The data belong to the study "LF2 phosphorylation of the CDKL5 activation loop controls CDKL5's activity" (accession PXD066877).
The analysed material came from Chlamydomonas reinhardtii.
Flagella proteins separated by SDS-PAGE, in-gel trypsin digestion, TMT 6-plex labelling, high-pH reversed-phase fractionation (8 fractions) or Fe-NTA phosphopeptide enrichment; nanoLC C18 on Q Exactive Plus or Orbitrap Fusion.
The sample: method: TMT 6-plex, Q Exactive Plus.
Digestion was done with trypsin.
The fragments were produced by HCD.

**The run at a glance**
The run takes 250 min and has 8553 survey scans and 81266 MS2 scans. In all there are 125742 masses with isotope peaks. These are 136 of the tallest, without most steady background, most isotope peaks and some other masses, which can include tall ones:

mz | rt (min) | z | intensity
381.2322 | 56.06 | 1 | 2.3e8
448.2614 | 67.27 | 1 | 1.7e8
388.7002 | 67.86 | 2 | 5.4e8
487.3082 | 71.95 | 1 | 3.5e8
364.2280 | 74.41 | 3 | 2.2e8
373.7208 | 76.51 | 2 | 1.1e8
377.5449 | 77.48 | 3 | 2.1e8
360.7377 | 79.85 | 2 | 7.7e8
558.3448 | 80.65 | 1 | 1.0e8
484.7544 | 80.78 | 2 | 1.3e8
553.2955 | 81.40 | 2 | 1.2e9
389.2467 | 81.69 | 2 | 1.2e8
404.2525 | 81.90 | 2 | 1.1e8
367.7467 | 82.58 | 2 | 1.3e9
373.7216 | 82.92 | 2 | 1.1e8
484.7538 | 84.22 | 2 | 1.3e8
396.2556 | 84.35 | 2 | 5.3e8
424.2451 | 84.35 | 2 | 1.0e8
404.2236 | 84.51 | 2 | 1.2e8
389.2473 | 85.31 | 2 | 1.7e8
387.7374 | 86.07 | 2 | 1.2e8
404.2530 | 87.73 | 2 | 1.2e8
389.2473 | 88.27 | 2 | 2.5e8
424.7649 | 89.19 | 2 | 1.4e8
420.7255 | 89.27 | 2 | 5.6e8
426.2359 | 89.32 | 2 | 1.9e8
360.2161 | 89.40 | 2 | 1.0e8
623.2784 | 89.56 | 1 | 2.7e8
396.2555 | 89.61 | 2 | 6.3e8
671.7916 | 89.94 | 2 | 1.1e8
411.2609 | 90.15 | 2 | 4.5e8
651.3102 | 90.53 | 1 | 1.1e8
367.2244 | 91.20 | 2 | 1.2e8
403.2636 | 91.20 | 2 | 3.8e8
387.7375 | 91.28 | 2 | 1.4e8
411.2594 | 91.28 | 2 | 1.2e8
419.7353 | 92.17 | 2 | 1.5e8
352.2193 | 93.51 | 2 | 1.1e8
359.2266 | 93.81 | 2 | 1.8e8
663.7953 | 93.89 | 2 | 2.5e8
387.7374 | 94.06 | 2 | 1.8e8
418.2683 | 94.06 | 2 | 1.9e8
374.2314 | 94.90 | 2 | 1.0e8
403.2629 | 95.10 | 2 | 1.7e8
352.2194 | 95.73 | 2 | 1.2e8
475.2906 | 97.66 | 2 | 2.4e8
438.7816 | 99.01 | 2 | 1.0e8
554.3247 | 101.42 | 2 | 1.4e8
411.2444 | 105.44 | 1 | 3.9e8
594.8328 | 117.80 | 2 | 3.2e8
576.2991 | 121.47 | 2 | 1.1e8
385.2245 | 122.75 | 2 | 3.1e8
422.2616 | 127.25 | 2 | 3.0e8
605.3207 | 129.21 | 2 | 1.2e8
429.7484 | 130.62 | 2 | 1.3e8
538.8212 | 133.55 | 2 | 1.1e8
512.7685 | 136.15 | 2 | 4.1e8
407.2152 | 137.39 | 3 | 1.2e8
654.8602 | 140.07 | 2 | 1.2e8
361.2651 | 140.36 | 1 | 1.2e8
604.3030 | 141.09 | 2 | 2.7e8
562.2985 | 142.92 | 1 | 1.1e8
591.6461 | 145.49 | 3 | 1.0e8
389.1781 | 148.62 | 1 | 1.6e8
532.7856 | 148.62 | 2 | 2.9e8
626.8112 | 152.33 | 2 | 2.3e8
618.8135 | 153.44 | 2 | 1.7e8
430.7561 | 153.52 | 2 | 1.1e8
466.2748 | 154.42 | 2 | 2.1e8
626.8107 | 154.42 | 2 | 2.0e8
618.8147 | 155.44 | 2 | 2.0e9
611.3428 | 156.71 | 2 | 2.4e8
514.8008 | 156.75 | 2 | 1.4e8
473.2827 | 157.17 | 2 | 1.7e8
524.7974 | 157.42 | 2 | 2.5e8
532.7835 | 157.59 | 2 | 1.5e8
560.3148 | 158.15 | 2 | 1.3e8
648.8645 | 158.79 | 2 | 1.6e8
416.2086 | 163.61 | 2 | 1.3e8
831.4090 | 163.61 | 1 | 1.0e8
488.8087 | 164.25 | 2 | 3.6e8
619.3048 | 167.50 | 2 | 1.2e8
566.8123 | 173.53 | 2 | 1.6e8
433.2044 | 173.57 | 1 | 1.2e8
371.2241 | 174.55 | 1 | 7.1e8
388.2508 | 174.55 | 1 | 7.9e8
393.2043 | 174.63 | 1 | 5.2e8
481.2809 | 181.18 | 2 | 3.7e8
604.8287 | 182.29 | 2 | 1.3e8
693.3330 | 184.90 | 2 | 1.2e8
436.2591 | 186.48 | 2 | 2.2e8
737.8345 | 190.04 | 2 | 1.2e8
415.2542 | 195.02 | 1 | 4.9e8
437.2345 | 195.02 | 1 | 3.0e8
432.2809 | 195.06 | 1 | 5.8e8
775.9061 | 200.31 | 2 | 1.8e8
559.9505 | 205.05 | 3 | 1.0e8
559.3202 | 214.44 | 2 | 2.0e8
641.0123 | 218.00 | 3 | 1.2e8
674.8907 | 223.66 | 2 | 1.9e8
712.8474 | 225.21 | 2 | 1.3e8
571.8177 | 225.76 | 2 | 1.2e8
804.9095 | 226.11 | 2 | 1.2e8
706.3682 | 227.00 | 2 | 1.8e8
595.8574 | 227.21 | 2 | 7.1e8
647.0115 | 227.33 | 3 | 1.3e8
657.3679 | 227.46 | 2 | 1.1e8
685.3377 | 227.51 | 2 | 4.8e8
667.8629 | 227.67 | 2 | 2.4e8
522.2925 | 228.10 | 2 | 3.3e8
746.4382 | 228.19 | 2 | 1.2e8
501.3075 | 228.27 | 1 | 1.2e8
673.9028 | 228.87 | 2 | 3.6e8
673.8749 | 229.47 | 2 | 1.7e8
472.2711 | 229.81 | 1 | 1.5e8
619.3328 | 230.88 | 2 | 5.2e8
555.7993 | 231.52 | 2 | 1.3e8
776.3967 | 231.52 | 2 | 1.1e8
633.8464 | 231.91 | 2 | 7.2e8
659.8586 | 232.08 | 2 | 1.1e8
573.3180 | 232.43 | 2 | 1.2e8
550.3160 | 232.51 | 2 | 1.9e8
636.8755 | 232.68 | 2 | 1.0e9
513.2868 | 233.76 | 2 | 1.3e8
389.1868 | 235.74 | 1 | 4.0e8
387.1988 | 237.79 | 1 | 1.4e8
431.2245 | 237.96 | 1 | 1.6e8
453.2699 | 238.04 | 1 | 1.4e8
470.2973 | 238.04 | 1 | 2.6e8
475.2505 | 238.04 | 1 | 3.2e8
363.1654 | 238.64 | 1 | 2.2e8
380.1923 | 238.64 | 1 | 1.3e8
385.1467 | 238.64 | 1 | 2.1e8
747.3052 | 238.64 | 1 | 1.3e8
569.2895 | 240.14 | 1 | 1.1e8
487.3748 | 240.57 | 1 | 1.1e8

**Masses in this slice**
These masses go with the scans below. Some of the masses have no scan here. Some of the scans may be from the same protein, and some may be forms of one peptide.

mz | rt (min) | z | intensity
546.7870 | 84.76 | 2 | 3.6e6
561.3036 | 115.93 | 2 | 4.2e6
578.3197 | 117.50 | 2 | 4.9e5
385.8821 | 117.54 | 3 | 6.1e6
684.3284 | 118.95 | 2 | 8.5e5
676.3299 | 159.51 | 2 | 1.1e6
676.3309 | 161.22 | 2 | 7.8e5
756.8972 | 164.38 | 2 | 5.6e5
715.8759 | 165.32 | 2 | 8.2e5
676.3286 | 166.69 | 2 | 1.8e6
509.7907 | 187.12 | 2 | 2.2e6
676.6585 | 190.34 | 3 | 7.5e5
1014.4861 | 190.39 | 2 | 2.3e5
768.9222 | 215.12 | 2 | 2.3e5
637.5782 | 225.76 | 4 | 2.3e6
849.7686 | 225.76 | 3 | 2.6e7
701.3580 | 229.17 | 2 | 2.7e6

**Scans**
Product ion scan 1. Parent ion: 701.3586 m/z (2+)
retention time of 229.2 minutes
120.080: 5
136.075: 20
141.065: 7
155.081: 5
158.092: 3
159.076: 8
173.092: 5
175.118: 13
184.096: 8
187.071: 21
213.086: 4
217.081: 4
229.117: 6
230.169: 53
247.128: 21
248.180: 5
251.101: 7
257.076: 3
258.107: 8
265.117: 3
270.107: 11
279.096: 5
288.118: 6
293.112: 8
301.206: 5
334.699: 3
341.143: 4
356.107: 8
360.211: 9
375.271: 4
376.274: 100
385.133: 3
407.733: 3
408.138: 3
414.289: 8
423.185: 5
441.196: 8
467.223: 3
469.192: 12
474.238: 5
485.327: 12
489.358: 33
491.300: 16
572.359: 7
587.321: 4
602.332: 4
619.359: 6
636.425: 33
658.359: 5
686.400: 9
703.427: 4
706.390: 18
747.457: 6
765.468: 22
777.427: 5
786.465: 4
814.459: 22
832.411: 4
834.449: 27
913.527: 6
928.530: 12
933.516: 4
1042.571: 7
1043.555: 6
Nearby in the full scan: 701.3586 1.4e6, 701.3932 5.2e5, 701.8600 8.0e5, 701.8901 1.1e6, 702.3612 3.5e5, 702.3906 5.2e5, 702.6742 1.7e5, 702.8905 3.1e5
Best match: ADATDYEFIK(tmt) [firm, 99%]
Source protein: cGMP-dependent protein kinase (CHLRE_12g493250v5, A8JDQ7)
Ion assignments:
- 120.080: imm F
- 136.075: imm Y
- 159.076: a2
- 187.071: b2
- 230.169: intact tag
- 258.107: b3
- 270.107: int(DAT-H2O)
- 288.118: int(DAT)
- 341.143: b4-H2O
- 376.274: y1
- 408.138: int(DYE)
- 489.358: y2
- 636.425: y3
- 747.457: y4-H2O
- 765.468: y4
- 928.530: y5
- 1043.555: y6

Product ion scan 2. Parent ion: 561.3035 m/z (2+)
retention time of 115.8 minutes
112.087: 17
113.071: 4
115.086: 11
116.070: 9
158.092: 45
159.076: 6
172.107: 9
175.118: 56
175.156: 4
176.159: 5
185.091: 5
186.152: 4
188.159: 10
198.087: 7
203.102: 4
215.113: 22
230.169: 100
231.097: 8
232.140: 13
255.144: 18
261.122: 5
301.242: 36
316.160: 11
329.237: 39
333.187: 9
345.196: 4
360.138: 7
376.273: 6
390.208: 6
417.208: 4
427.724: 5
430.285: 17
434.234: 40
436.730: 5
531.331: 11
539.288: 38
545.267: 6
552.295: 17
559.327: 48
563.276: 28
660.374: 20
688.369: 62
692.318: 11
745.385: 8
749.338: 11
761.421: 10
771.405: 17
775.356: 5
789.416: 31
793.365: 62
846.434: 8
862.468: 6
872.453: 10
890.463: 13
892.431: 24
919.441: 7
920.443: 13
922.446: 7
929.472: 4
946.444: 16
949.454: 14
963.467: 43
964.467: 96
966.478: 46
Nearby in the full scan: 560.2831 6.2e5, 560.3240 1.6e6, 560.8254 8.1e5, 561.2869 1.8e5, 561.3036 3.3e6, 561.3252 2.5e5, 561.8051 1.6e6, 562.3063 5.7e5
Best match: (tmt)-VTEETTGR [firm, 99%]
Source protein: cGMP-dependent protein kinase (CHLRE_12g493250v5, A8JDQ7)
Ion assignments:
- 112.087: imm R-NH3
- 158.092: y1-NH3
- 159.076: int(TG)
- 175.118: y1
- 185.091: int(TT-H2O)
- 203.102: int(TT)
- 215.113: y2-NH3
- 230.169: intact tag
- 231.097: int(TE)
- 232.140: y2
- 301.242: a1
- 316.160: y3-NH3
- 329.237: b1
- 333.187: y3
- 360.138: int(TEE)
- 417.208: y4-NH3
- 430.285: b2
- 434.234: y4
- 531.331: a3
- 545.267: y5-H2O
- 552.295: precursor-H2O^2
- 559.327: b3
- 563.276: y5
- 660.374: a4
- 688.369: b4
- 692.318: y6
- 761.421: a5
- 771.405: b5-H2O
- 775.356: y7-H2O
- 789.416: b5
- 793.365: y7
- 862.468: a6
- 872.453: b6-H2O
- 890.463: b6
- 929.472: b7-H2O

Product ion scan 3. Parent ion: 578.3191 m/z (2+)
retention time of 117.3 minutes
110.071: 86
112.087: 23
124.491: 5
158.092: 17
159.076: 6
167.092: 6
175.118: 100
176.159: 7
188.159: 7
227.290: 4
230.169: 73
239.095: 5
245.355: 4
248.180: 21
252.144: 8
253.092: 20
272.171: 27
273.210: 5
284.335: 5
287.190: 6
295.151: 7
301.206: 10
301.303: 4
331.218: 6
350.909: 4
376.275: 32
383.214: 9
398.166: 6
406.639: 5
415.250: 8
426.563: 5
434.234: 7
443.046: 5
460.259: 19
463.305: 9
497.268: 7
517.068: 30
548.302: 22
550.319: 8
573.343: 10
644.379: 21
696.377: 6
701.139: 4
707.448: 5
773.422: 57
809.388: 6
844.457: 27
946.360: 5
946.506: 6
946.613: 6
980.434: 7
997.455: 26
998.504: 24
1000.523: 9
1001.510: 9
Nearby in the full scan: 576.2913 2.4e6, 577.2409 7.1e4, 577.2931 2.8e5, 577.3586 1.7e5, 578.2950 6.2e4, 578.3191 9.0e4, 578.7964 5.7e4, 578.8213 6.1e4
Best match: (tmt)-TELAEAHR [firm, 99%]
Source protein: cGMP-dependent protein kinase (CHLRE_12g493250v5, A8JDQ7)
Ion assignments:
- 110.071: imm H
- 112.087: imm R-NH3
- 158.092: y1-NH3
- 175.118: y1
- 230.169: intact tag
- 295.151: y2-NH3
- 331.218: b1
- 383.214: y3
- 460.259: b2
- 573.343: b3
- 644.379: b4
- 696.377: y6
- 773.422: b5
- 844.457: b6

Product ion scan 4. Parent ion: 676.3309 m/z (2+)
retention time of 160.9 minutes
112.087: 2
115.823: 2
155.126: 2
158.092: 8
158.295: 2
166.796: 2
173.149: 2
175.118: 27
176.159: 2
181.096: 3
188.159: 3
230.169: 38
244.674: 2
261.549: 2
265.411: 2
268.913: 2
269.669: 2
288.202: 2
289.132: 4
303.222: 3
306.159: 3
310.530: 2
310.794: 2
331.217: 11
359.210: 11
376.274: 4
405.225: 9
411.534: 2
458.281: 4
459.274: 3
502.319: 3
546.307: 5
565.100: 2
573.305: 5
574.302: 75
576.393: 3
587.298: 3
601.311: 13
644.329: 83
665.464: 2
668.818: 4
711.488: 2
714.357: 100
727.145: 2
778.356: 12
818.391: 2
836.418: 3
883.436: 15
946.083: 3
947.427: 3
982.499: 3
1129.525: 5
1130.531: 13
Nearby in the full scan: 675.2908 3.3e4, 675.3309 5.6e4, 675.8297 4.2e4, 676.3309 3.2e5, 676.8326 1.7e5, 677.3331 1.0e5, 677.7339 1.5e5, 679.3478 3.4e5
Best match: (tmt)-TQDPM(ox)EVMR [firm, 99%]
Source protein: cGMP-dependent protein kinase (CHLRE_12g493250v5, A8JDQ7)
Ion assignments:
- 112.087: imm R-NH3
- 158.092: y1-NH3
- 175.118: y1
- 230.169: intact tag
- 289.132: y2-NH3
- 303.222: a1
- 306.159: y2
- 331.217: b1
- 405.225: y3
- 459.274: b2
- 546.307: a3
- 574.302: b3
- 644.329: precursor-CH4SO^2
- 714.357: y6-CH4SO
- 778.356: y6
- 818.391: b5
- 883.436: b6-CH4SO
- 947.427: b6
- 982.499: b7-CH4SO

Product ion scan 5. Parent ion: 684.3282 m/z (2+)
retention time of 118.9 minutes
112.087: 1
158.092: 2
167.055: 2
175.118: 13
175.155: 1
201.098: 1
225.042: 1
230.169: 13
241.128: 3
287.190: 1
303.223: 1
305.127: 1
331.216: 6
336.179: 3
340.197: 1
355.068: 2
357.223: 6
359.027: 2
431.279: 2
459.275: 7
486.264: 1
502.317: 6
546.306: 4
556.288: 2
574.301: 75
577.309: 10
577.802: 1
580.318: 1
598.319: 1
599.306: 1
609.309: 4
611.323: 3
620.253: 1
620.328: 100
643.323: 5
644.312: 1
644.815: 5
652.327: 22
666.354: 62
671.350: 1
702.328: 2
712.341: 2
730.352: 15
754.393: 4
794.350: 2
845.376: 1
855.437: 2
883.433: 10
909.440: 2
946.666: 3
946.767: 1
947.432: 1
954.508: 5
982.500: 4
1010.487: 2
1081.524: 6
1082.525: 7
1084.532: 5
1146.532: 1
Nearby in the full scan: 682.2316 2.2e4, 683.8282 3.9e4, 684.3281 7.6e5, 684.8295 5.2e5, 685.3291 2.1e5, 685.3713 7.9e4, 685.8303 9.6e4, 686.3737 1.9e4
Relative to scan 4, the neutral mass is about 15.99 Da heavier. Shared peaks include that scan's b1, b2, b3, b6 and y1. Moved by the same mass: scan 4's y6 to 794.350.
Best match: (tmt)-TQDPM(ox)EVM(ox)R [firm, 99%]
Source protein: cGMP-dependent protein kinase (CHLRE_12g493250v5, A8JDQ7)
Ion assignments:
- 112.087: imm R-NH3
- 158.092: y1-NH3
- 175.118: y1
- 230.169: intact tag
- 303.223: a1
- 305.127: y2-NH3
- 331.216: b1
- 357.223: y3-CH4SO
- 431.279: a2
- 459.275: b2
- 486.264: y4-CH4SO
- 546.306: a3
- 556.288: b3-H2O
- 574.301: b3
- 652.327: precursor-CH4SO^2
- 671.350: b4
- 730.352: y6-CH4SO
- 754.393: b5-CH4SO
- 794.350: y6
- 845.376: y7-CH4SO
- 883.433: b6-CH4SO
- 947.432: b6
- 982.500: b7-CH4SO

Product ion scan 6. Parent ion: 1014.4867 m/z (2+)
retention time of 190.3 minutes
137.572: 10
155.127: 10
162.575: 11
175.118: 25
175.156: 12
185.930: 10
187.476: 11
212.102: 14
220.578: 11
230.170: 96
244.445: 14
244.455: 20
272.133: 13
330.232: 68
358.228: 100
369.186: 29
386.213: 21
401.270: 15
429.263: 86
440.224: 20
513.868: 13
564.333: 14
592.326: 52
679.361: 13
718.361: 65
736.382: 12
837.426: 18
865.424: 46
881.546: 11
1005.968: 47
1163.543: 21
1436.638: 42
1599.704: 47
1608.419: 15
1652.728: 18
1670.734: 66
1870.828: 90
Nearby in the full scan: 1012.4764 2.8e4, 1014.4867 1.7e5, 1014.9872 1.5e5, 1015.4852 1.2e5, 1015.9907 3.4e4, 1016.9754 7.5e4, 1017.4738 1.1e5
Best match: (tmt)-QAYSGETQSEGGFAPNR [firm, 99%]
Source protein: Oxygen-evolving enhancer protein 2, chloroplastic (PSBP, P11471)
Ion assignments:
- 175.118: y1
- 212.102: int(PN)
- 230.170: intact tag
- 272.133: y2-NH3
- 330.232: a1
- 358.228: b1
- 369.186: y3-NH3
- 386.213: y3
- 401.270: a2
- 429.263: b2
- 440.224: y4-NH3
- 564.333: a3
- 592.326: b3
- 679.361: b4
- 718.361: y7
- 736.382: b5
- 837.426: a6
- 865.424: b6
- 1005.968: precursor-NH3^2
- 1163.543: y11
- 1436.638: y14
- 1599.704: y15
- 1652.728: y16-H2O
- 1670.734: y16

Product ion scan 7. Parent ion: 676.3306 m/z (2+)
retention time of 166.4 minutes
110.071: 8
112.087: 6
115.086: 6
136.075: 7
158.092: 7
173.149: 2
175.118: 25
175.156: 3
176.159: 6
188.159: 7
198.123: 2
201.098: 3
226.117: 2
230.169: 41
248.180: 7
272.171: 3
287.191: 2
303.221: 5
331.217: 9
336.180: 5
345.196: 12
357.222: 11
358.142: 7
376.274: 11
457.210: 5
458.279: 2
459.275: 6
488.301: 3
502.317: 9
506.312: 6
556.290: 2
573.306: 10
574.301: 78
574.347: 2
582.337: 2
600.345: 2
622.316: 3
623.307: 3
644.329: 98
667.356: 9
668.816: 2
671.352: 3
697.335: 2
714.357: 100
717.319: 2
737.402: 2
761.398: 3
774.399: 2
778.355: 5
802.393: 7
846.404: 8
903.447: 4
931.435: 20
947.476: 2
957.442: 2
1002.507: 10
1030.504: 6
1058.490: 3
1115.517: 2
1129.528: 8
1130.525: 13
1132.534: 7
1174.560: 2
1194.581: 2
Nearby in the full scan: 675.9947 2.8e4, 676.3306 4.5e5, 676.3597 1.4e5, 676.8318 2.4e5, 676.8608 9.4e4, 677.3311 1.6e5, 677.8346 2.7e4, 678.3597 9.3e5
The same precursor as scan 4, but 5 min later. A modification may sit on another residue here, which would move the fragments between the two sites. Shared peaks include scan 4's b1, b2, b3, y1 and y6.
Best match: (tmt)-TQDPMEVM(ox)R [firm, 99%]
Source protein: cGMP-dependent protein kinase (CHLRE_12g493250v5, A8JDQ7)
Ion assignments:
- 112.087: imm R-NH3
- 158.092: y1-NH3
- 175.118: y1
- 230.169: intact tag
- 303.221: a1
- 331.217: b1
- 357.222: y3-CH4SO
- 358.142: int(PME)
- 457.210: int(PMEV)
- 459.275: b2
- 556.290: b3-H2O
- 574.301: b3
- 644.329: precursor-CH4SO^2
- 671.352: b4
- 714.357: y6-CH4SO
- 774.399: a5
- 778.355: y6
- 802.393: b5
- 903.447: a6
- 931.435: b6
- 957.442: y8-CH4SO
- 1002.507: a7
- 1030.504: b7

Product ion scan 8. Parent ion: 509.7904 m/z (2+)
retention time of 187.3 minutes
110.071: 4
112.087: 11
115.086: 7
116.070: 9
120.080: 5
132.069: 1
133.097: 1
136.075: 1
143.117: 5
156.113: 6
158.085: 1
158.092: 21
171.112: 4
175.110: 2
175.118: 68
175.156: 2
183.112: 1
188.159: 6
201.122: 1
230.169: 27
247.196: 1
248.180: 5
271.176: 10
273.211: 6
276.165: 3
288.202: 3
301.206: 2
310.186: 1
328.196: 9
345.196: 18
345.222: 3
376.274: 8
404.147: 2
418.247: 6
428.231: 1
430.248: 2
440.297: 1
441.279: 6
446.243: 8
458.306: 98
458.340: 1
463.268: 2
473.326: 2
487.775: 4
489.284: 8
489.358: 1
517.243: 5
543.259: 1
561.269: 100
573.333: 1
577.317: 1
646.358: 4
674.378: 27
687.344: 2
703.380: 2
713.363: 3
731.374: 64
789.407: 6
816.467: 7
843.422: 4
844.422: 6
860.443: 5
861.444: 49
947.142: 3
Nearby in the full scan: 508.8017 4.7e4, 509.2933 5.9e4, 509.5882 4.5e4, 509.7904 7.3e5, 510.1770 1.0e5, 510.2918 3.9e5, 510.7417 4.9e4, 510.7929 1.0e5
Best match: (tmt)-DTDLGLR [firm, 99%]
Source protein: F5/8 type C domain-containing protein (CHLRE_11g467632v5, A0A2K3D7I5)
Ion assignments:
- 112.087: imm R-NH3
- 143.117: int(LG-CO)
- 158.092: y1-NH3
- 171.112: int(LG)
- 175.118: y1
- 230.169: intact tag
- 271.176: y2-NH3
- 288.202: y2
- 328.196: y3-NH3
- 345.196: b1
- 345.222: y3
- 418.247: a2
- 428.231: b2-H2O
- 440.297: y4-H2O
- 441.279: y4-NH3
- 446.243: b2
- 458.306: y4
- 543.259: b3-H2O
- 561.269: b3
- 573.333: y5
- 674.378: y6
- 703.380: a5
- 713.363: b5-H2O
- 731.374: b5

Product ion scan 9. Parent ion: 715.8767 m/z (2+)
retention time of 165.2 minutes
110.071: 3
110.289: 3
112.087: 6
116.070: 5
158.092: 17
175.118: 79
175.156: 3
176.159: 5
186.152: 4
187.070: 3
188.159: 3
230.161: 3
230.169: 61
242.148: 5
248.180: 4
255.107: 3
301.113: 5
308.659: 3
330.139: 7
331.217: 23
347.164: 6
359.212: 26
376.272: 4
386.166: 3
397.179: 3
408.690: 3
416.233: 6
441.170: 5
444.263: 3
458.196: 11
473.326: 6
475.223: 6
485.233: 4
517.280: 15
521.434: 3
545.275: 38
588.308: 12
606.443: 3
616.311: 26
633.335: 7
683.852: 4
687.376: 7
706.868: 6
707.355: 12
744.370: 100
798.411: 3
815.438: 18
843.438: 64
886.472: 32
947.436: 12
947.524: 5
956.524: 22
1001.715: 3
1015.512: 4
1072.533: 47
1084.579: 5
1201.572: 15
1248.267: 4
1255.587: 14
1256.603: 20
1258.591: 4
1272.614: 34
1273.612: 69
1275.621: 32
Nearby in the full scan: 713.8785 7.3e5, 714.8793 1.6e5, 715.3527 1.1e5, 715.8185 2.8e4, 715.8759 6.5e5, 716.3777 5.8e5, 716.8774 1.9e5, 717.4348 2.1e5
Best match: (tmt)-EGEAQVIQGDR [firm, 99%]
Source protein: cGMP-dependent protein kinase (CHLRE_12g493250v5, A8JDQ7)
Ion assignments:
- 112.087: imm R-NH3
- 158.092: y1-NH3
- 175.118: y1
- 187.070: int(GE)
- 230.169: intact tag
- 242.148: int(IQ)
- 301.113: int(QGD)
- 330.139: y3-NH3
- 331.217: a1
- 347.164: y3
- 359.212: b1
- 386.166: int(GEAQ)
- 416.233: b2
- 458.196: y4-NH3
- 475.223: y4
- 517.280: a3
- 545.275: b3
- 588.308: y5
- 616.311: b4
- 687.376: y6
- 706.868: precursor-H2O^2
- 707.355: precursor-NH3^2
- 744.370: b5
- 798.411: y7-NH3
- 815.438: y7
- 843.438: b6
- 886.472: y8
- 956.524: b7
- 1015.512: y9
- 1072.533: y10
- 1084.579: b8

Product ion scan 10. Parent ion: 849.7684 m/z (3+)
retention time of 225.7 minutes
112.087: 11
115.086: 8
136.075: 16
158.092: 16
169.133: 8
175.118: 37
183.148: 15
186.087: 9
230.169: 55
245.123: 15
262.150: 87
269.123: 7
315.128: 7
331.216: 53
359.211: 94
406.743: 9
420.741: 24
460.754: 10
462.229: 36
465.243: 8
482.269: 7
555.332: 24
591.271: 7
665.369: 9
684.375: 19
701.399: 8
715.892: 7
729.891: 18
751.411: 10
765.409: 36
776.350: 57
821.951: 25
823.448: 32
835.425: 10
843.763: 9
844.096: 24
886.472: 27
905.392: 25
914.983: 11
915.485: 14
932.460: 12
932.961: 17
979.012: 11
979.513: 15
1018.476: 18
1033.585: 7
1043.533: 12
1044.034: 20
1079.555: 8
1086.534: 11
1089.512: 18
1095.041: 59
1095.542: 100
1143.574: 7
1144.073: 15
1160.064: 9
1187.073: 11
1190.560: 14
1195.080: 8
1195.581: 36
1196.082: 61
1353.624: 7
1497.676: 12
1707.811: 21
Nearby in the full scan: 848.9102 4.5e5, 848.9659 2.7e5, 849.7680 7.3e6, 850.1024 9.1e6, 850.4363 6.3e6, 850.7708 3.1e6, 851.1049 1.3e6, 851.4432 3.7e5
Best match: (tmt)-EPVERPIGSYTALEGQEAESR [firm, 99%]
Source protein: Uncharacterized protein (CHLRE_08g372350v5, A8JEU9)
Ion assignments:
- 112.087: imm R-NH3
- 136.075: imm Y
- 158.092: y1-NH3
- 175.118: y1
- 186.087: int(GQ)
- 230.169: intact tag
- 245.123: y2-NH3
- 262.150: y2
- 315.128: int(EGQ)
- 331.216: a1
- 359.211: b1
- 420.741: b5^2
- 460.754: b6-NH3^2
- 462.229: y4
- 482.269: int(PVER)
- 555.332: b3
- 591.271: y5
- 684.375: b4
- 729.891: b11^2
- 765.409: b12^2
- 776.350: y7
- 821.951: b13^2
- 823.448: b5-NH3
- 843.763: precursor-H2O^3
- 844.096: precursor-NH3^3
- 886.472: b14^2
- 905.392: y8
- 914.983: b15^2
- 915.485: b15^2 iso1
- 932.460: y17^2
- 932.961: y17^2 iso1
- 979.012: b16^2
- 979.513: b16^2 iso1
- 1018.476: y9
- 1033.585: b7-NH3
- 1043.533: b17^2
- 1044.034: b17^2 iso1
- 1086.534: y20-NH3^2
- 1089.512: y10
- 1095.041: y20^2
- 1095.542: y20^2 iso1
- 1143.574: b19^2
- 1144.073: b19^2 iso1
- 1190.560: y11
- 1353.624: y12
- 1497.676: y14
- 1707.811: y16

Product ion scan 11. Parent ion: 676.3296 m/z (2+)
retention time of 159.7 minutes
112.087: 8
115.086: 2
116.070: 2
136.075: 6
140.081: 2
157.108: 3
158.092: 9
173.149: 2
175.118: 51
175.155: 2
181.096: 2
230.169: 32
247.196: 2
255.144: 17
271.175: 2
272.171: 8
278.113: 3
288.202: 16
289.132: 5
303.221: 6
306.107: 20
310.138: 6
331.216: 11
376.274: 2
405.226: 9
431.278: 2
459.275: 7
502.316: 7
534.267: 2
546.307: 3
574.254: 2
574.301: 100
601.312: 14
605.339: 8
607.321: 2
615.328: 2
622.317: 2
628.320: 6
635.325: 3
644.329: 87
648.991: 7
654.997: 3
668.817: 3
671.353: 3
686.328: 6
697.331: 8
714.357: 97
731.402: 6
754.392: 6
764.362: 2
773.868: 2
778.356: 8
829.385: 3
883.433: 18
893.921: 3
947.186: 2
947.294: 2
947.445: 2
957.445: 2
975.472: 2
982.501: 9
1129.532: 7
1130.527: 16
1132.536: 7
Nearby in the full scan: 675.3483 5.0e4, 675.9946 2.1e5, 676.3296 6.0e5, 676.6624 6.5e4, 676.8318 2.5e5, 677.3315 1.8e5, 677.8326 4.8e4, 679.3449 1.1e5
The same precursor as scan 7, but 7 min earlier. A modification may sit on another residue here, which would move the fragments between the two sites. Recurring here: scan 7's b1, b2, b3, b4, y1 and y6.
Best match: (tmt)-TQDPM(ox)EVMR [firm, 99%]
Source protein: cGMP-dependent protein kinase (CHLRE_12g493250v5, A8JDQ7)
Ion assignments:
- 112.087: imm R-NH3
- 157.108: y1-H2O
- 158.092: y1-NH3
- 175.118: y1
- 230.169: intact tag
- 289.132: y2-NH3
- 303.221: a1
- 331.216: b1
- 405.226: y3
- 431.278: a2
- 459.275: b2
- 534.267: y4
- 546.307: a3
- 574.301: b3
- 644.329: precursor-CH4SO^2
- 671.353: b4
- 714.357: y6-CH4SO
- 754.392: b5-CH4SO
- 778.356: y6
- 829.385: y7-CH4SO
- 883.433: b6-CH4SO
- 957.445: y8-CH4SO
- 982.501: b7-CH4SO

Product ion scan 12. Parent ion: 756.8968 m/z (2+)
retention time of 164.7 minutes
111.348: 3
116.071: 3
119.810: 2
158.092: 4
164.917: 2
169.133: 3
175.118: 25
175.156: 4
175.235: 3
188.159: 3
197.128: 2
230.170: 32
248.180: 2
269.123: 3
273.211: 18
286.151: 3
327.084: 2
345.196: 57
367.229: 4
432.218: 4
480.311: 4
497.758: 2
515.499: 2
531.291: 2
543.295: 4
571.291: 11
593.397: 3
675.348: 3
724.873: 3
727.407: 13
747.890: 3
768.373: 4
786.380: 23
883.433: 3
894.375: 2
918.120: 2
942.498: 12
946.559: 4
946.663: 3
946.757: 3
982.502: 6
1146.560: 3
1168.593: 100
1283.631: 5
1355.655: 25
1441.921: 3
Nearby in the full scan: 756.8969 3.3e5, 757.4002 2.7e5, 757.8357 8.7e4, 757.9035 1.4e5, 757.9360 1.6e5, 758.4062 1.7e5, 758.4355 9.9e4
Best match: (tmt)-DPESQPVVGAER [firm, 99%]
Source protein: F5/8 type C domain-containing protein (CHLRE_11g467632v5, A0A2K3D7I5)
Ion assignments:
- 158.092: y1-NH3
- 169.133: int(PV-CO)
- 175.118: y1
- 197.128: int(PV)
- 230.170: intact tag
- 286.151: y2-H2O
- 345.196: b1
- 432.218: y4
- 531.291: y5
- 543.295: a3
- 571.291: b3
- 727.407: y7
- 747.890: precursor-H2O^2
- 768.373: b5-H2O
- 786.380: b5
- 883.433: b6
- 942.498: y9
- 982.502: b7
- 1168.593: y11

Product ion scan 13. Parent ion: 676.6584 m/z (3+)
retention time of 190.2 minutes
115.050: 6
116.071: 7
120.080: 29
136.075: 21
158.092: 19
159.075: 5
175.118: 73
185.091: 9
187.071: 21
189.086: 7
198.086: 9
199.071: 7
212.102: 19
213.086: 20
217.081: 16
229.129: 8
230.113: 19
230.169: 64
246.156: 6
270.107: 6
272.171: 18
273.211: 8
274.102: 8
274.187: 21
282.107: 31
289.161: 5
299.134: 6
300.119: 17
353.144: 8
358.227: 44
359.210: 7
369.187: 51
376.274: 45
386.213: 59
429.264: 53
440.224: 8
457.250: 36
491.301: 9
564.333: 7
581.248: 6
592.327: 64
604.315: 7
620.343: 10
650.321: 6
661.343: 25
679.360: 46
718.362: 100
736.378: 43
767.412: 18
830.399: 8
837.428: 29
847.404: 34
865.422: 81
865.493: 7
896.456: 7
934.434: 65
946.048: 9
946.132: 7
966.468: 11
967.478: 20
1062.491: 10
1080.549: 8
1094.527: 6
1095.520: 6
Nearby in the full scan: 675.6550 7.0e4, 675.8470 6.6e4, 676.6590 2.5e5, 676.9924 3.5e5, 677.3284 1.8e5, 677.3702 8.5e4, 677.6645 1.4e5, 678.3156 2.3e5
Same neutral mass as scan 6, at another charge and at about the same time. Recurring here: that scan's b2, b3, b4, b5, b6, y1, y3 and y7.
Best match: (tmt)-QAYSGETQSEGGFAPNR [firm, 99%]
Source protein: Oxygen-evolving enhancer protein 2, chloroplastic (PSBP, P11471)
Ion assignments:
- 115.050: int(GG)
- 120.080: imm F
- 136.075: imm Y
- 158.092: y1-NH3
- 159.075: int(GE-CO)
- 175.118: y1
- 187.071: int(GE)
- 189.086: int(SE-CO)
- 199.071: int(SE-H2O)
- 212.102: int(PN)
- 217.081: int(SE)
- 229.129: y4^2
- 230.113: int(TQ)
- 230.169: intact tag
- 274.102: int(SGE)
- 289.161: y2
- 358.227: b1
- 369.187: y3-NH3
- 386.213: y3
- 429.264: b2
- 440.224: y4-NH3
- 457.250: y4
- 564.333: a3
- 592.327: b3
- 604.315: y5
- 661.343: y6
- 679.360: b4
- 718.362: y7
- 736.378: b5
- 837.428: a6
- 847.404: y8
- 865.422: b6
- 934.434: y9
- 966.468: b7
- 1062.491: y10
- 1094.527: b8

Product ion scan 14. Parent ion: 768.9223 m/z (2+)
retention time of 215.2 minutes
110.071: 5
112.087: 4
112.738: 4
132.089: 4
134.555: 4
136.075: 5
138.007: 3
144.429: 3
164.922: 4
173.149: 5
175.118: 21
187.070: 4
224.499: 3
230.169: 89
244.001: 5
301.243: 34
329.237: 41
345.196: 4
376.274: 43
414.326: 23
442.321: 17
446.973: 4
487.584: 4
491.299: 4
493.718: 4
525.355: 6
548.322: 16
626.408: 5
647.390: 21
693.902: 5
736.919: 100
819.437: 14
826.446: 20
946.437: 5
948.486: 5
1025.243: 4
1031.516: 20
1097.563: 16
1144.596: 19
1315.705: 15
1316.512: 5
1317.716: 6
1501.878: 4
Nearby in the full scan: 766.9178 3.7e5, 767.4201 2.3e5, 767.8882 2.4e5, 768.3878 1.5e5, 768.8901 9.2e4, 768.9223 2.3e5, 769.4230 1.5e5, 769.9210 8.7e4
Best match: (tmt)-VIM(ox)EGDVGDK(tmt) [good, 95%]
Source protein: cGMP-dependent protein kinase (CHLRE_12g493250v5, A8JDQ7)
Ion assignments:
- 230.169: intact tag
- 301.243: a1
- 329.237: b1
- 376.274: y1
- 414.326: a2
- 442.321: b2
- 491.299: y2
- 525.355: b3-CH4SO
- 548.322: y3
- 647.390: y4
- 736.919: precursor-CH4SO^2
- 819.437: y6
- 826.446: b6-CH4SO
- 948.486: y7
- 1031.516: y8-CH4SO
- 1097.563: b9-CH4SO
- 1144.596: y9-CH4SO

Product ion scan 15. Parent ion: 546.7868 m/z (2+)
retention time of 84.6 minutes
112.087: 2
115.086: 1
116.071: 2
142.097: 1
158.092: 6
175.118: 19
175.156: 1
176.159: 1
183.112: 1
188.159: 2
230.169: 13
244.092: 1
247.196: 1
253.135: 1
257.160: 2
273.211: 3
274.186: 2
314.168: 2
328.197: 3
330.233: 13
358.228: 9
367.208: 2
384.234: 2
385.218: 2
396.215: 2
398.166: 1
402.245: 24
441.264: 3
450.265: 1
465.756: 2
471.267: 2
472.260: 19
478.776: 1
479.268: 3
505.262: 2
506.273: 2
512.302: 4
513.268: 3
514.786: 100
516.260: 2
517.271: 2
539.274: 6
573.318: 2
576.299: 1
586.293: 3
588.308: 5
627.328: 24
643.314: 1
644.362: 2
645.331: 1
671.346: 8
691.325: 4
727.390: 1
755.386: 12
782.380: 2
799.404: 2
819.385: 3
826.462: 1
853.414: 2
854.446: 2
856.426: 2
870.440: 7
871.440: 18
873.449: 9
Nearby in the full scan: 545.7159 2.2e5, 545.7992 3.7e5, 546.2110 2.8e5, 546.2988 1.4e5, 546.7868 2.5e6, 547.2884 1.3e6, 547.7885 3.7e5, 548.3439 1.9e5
Best match: (tmt)-QM(ox)ADQVR [firm, 99%]
Source protein: Uncharacterized protein (CHLRE_08g372350v5, A8JEU9)
Ion assignments:
- 112.087: imm R-NH3
- 158.092: y1-NH3
- 175.118: y1
- 230.169: intact tag
- 257.160: y2-NH3
- 274.186: y2
- 330.233: a1
- 358.228: b1
- 384.234: y3-H2O
- 385.218: y3-NH3
- 402.245: y3
- 441.264: b2-CH4SO
- 505.262: b2
- 512.302: b3-CH4SO
- 514.786: precursor-CH4SO^2
- 517.271: y4
- 576.299: b3
- 588.308: y5
- 627.328: b4-CH4SO
- 671.346: y6-CH4SO
- 691.325: b4
- 755.386: b5-CH4SO
- 819.385: b5

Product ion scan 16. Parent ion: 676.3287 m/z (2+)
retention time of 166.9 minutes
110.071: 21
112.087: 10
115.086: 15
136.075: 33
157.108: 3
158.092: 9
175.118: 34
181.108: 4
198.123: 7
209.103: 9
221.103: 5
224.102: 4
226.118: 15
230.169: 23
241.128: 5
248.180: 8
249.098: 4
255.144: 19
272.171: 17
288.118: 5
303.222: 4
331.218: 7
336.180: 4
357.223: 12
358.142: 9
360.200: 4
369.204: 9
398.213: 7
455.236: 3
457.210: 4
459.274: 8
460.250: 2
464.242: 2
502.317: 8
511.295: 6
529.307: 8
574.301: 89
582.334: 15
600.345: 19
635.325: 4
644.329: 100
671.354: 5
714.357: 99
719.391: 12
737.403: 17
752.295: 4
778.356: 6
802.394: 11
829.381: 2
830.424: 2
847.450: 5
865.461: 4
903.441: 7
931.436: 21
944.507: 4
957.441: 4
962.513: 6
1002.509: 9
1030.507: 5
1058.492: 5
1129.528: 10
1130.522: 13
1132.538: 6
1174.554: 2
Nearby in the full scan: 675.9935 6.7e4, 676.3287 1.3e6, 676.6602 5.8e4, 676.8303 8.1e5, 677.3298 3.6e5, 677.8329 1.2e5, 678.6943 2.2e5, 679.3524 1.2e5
The same precursor as scan 11, but 7 min later. A modification may sit on another residue here, which would move the fragments between the two sites. Shared peaks include scan 11's b1, b2, b3, b4, y1 and y6.
Best match: (tmt)-TQDPMEVM(ox)R [firm, 99%]
Source protein: cGMP-dependent protein kinase (CHLRE_12g493250v5, A8JDQ7)
Ion assignments:
- 112.087: imm R-NH3
- 157.108: y1-H2O
- 158.092: y1-NH3
- 175.118: y1
- 230.169: intact tag
- 303.222: a1
- 331.218: b1
- 357.223: y3-CH4SO
- 358.142: int(PME)
- 457.210: int(PMEV)
- 459.274: b2
- 574.301: b3
- 644.329: precursor-CH4SO^2
- 671.354: b4
- 714.357: y6-CH4SO
- 778.356: y6
- 802.394: b5
- 829.381: y7-CH4SO
- 903.441: a6
- 931.436: b6
- 957.441: y8-CH4SO
- 1002.509: a7
- 1030.507: b7

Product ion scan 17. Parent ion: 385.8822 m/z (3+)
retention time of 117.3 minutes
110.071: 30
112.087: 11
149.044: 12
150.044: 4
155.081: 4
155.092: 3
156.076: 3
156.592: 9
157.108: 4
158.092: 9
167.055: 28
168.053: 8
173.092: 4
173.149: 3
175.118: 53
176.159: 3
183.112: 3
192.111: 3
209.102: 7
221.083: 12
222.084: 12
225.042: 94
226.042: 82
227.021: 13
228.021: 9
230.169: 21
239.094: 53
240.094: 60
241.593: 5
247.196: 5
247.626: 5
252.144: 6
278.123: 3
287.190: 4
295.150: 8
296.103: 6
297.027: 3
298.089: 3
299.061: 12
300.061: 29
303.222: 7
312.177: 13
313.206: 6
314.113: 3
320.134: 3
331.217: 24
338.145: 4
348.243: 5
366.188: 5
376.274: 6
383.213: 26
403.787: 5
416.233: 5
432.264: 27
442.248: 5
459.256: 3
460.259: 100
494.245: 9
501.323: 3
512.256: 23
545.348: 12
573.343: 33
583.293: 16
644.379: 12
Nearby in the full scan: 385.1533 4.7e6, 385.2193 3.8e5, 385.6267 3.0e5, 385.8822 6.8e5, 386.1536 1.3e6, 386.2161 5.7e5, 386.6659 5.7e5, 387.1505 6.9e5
Same neutral mass as scan 3, at another charge and at about the same time. The peaks in common include scan 3's b1, b2, b3, b4, y1 and y3.
Best match: (tmt)-TELAEAHR [firm, 99%]
Source protein: cGMP-dependent protein kinase (CHLRE_12g493250v5, A8JDQ7)
Ion assignments:
- 110.071: imm H
- 112.087: imm R-NH3
- 156.592: y2^2
- 157.108: y1-H2O
- 158.092: y1-NH3
- 175.118: y1
- 192.111: y3^2
- 209.102: int(AH)
- 230.169: intact tag
- 247.626: y4-H2O^2
- 295.150: y2-NH3
- 303.222: a1
- 312.177: y2
- 320.134: int(EAH-H2O)
- 331.217: b1
- 338.145: int(EAH)
- 366.188: y3-NH3
- 383.213: y3
- 432.264: a2
- 442.248: b2-H2O
- 460.259: b2
- 494.245: y4-H2O
- 512.256: y4
- 545.348: a3
- 573.343: b3
- 583.293: y5
- 644.379: b4

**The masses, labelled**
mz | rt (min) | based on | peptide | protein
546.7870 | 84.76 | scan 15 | (tmt)-QM(ox)ADQVR | Uncharacterized protein (A8JEU9)
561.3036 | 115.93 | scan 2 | (tmt)-VTEETTGR | cGMP-dependent protein kinase (A8JDQ7)
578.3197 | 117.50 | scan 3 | (tmt)-TELAEAHR | cGMP-dependent protein kinase (A8JDQ7)
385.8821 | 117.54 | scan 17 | (tmt)-TELAEAHR | cGMP-dependent protein kinase (A8JDQ7)
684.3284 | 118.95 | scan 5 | (tmt)-TQDPM(ox)EVM(ox)R | cGMP-dependent protein kinase (A8JDQ7)
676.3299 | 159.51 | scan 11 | (tmt)-TQDPM(ox)EVMR | cGMP-dependent protein kinase (A8JDQ7)
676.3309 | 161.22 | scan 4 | (tmt)-TQDPM(ox)EVMR | cGMP-dependent protein kinase (A8JDQ7)
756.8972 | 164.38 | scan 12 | (tmt)-DPESQPVVGAER | F5/8 type C domain-containing protein (A0A2K3D7I5)
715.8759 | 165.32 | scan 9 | (tmt)-EGEAQVIQGDR | cGMP-dependent protein kinase (A8JDQ7)
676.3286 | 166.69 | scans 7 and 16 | (tmt)-TQDPMEVM(ox)R | cGMP-dependent protein kinase (A8JDQ7)
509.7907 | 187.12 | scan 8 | (tmt)-DTDLGLR | F5/8 type C domain-containing protein (A0A2K3D7I5)
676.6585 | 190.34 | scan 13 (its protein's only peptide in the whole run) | (tmt)-QAYSGETQSEGGFAPNR | PSBP (rests on one peptide)
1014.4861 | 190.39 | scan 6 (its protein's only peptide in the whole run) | (tmt)-QAYSGETQSEGGFAPNR | PSBP (rests on one peptide)
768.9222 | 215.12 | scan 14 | (tmt)-VIM(ox)EGDVGDK(tmt) | cGMP-dependent protein kinase (A8JDQ7)
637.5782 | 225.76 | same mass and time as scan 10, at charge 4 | (tmt)-EPVERPIGSYTALEGQEAESR | Uncharacterized protein (A8JEU9)
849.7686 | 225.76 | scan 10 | (tmt)-EPVERPIGSYTALEGQEAESR | Uncharacterized protein (A8JEU9)
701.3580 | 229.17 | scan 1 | ADATDYEFIK(tmt) | cGMP-dependent protein kinase (A8JDQ7)

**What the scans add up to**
- Scans 1, 2, 3, 4, 5, 7, 9, 11, 14, 16 and 17: 6 peptides of cGMP-dependent protein kinase (CHLRE_12g493250v5, A8JDQ7). These scans cover residues 54-63, 223-232, 238-248, 392-399, 601-609 and 689-696 of its 720 residues.
- Scans 8 and 12: 2 peptides of F5/8 type C domain-containing protein (CHLRE_11g467632v5, A0A2K3D7I5). These scans cover residues 858-864 and 911-922 of its 1152 residues.
- Scans 10 and 15: 2 peptides of Uncharacterized protein (CHLRE_08g372350v5, A8JEU9). These scans cover residues 55-75 and 231-237 of its 256 residues.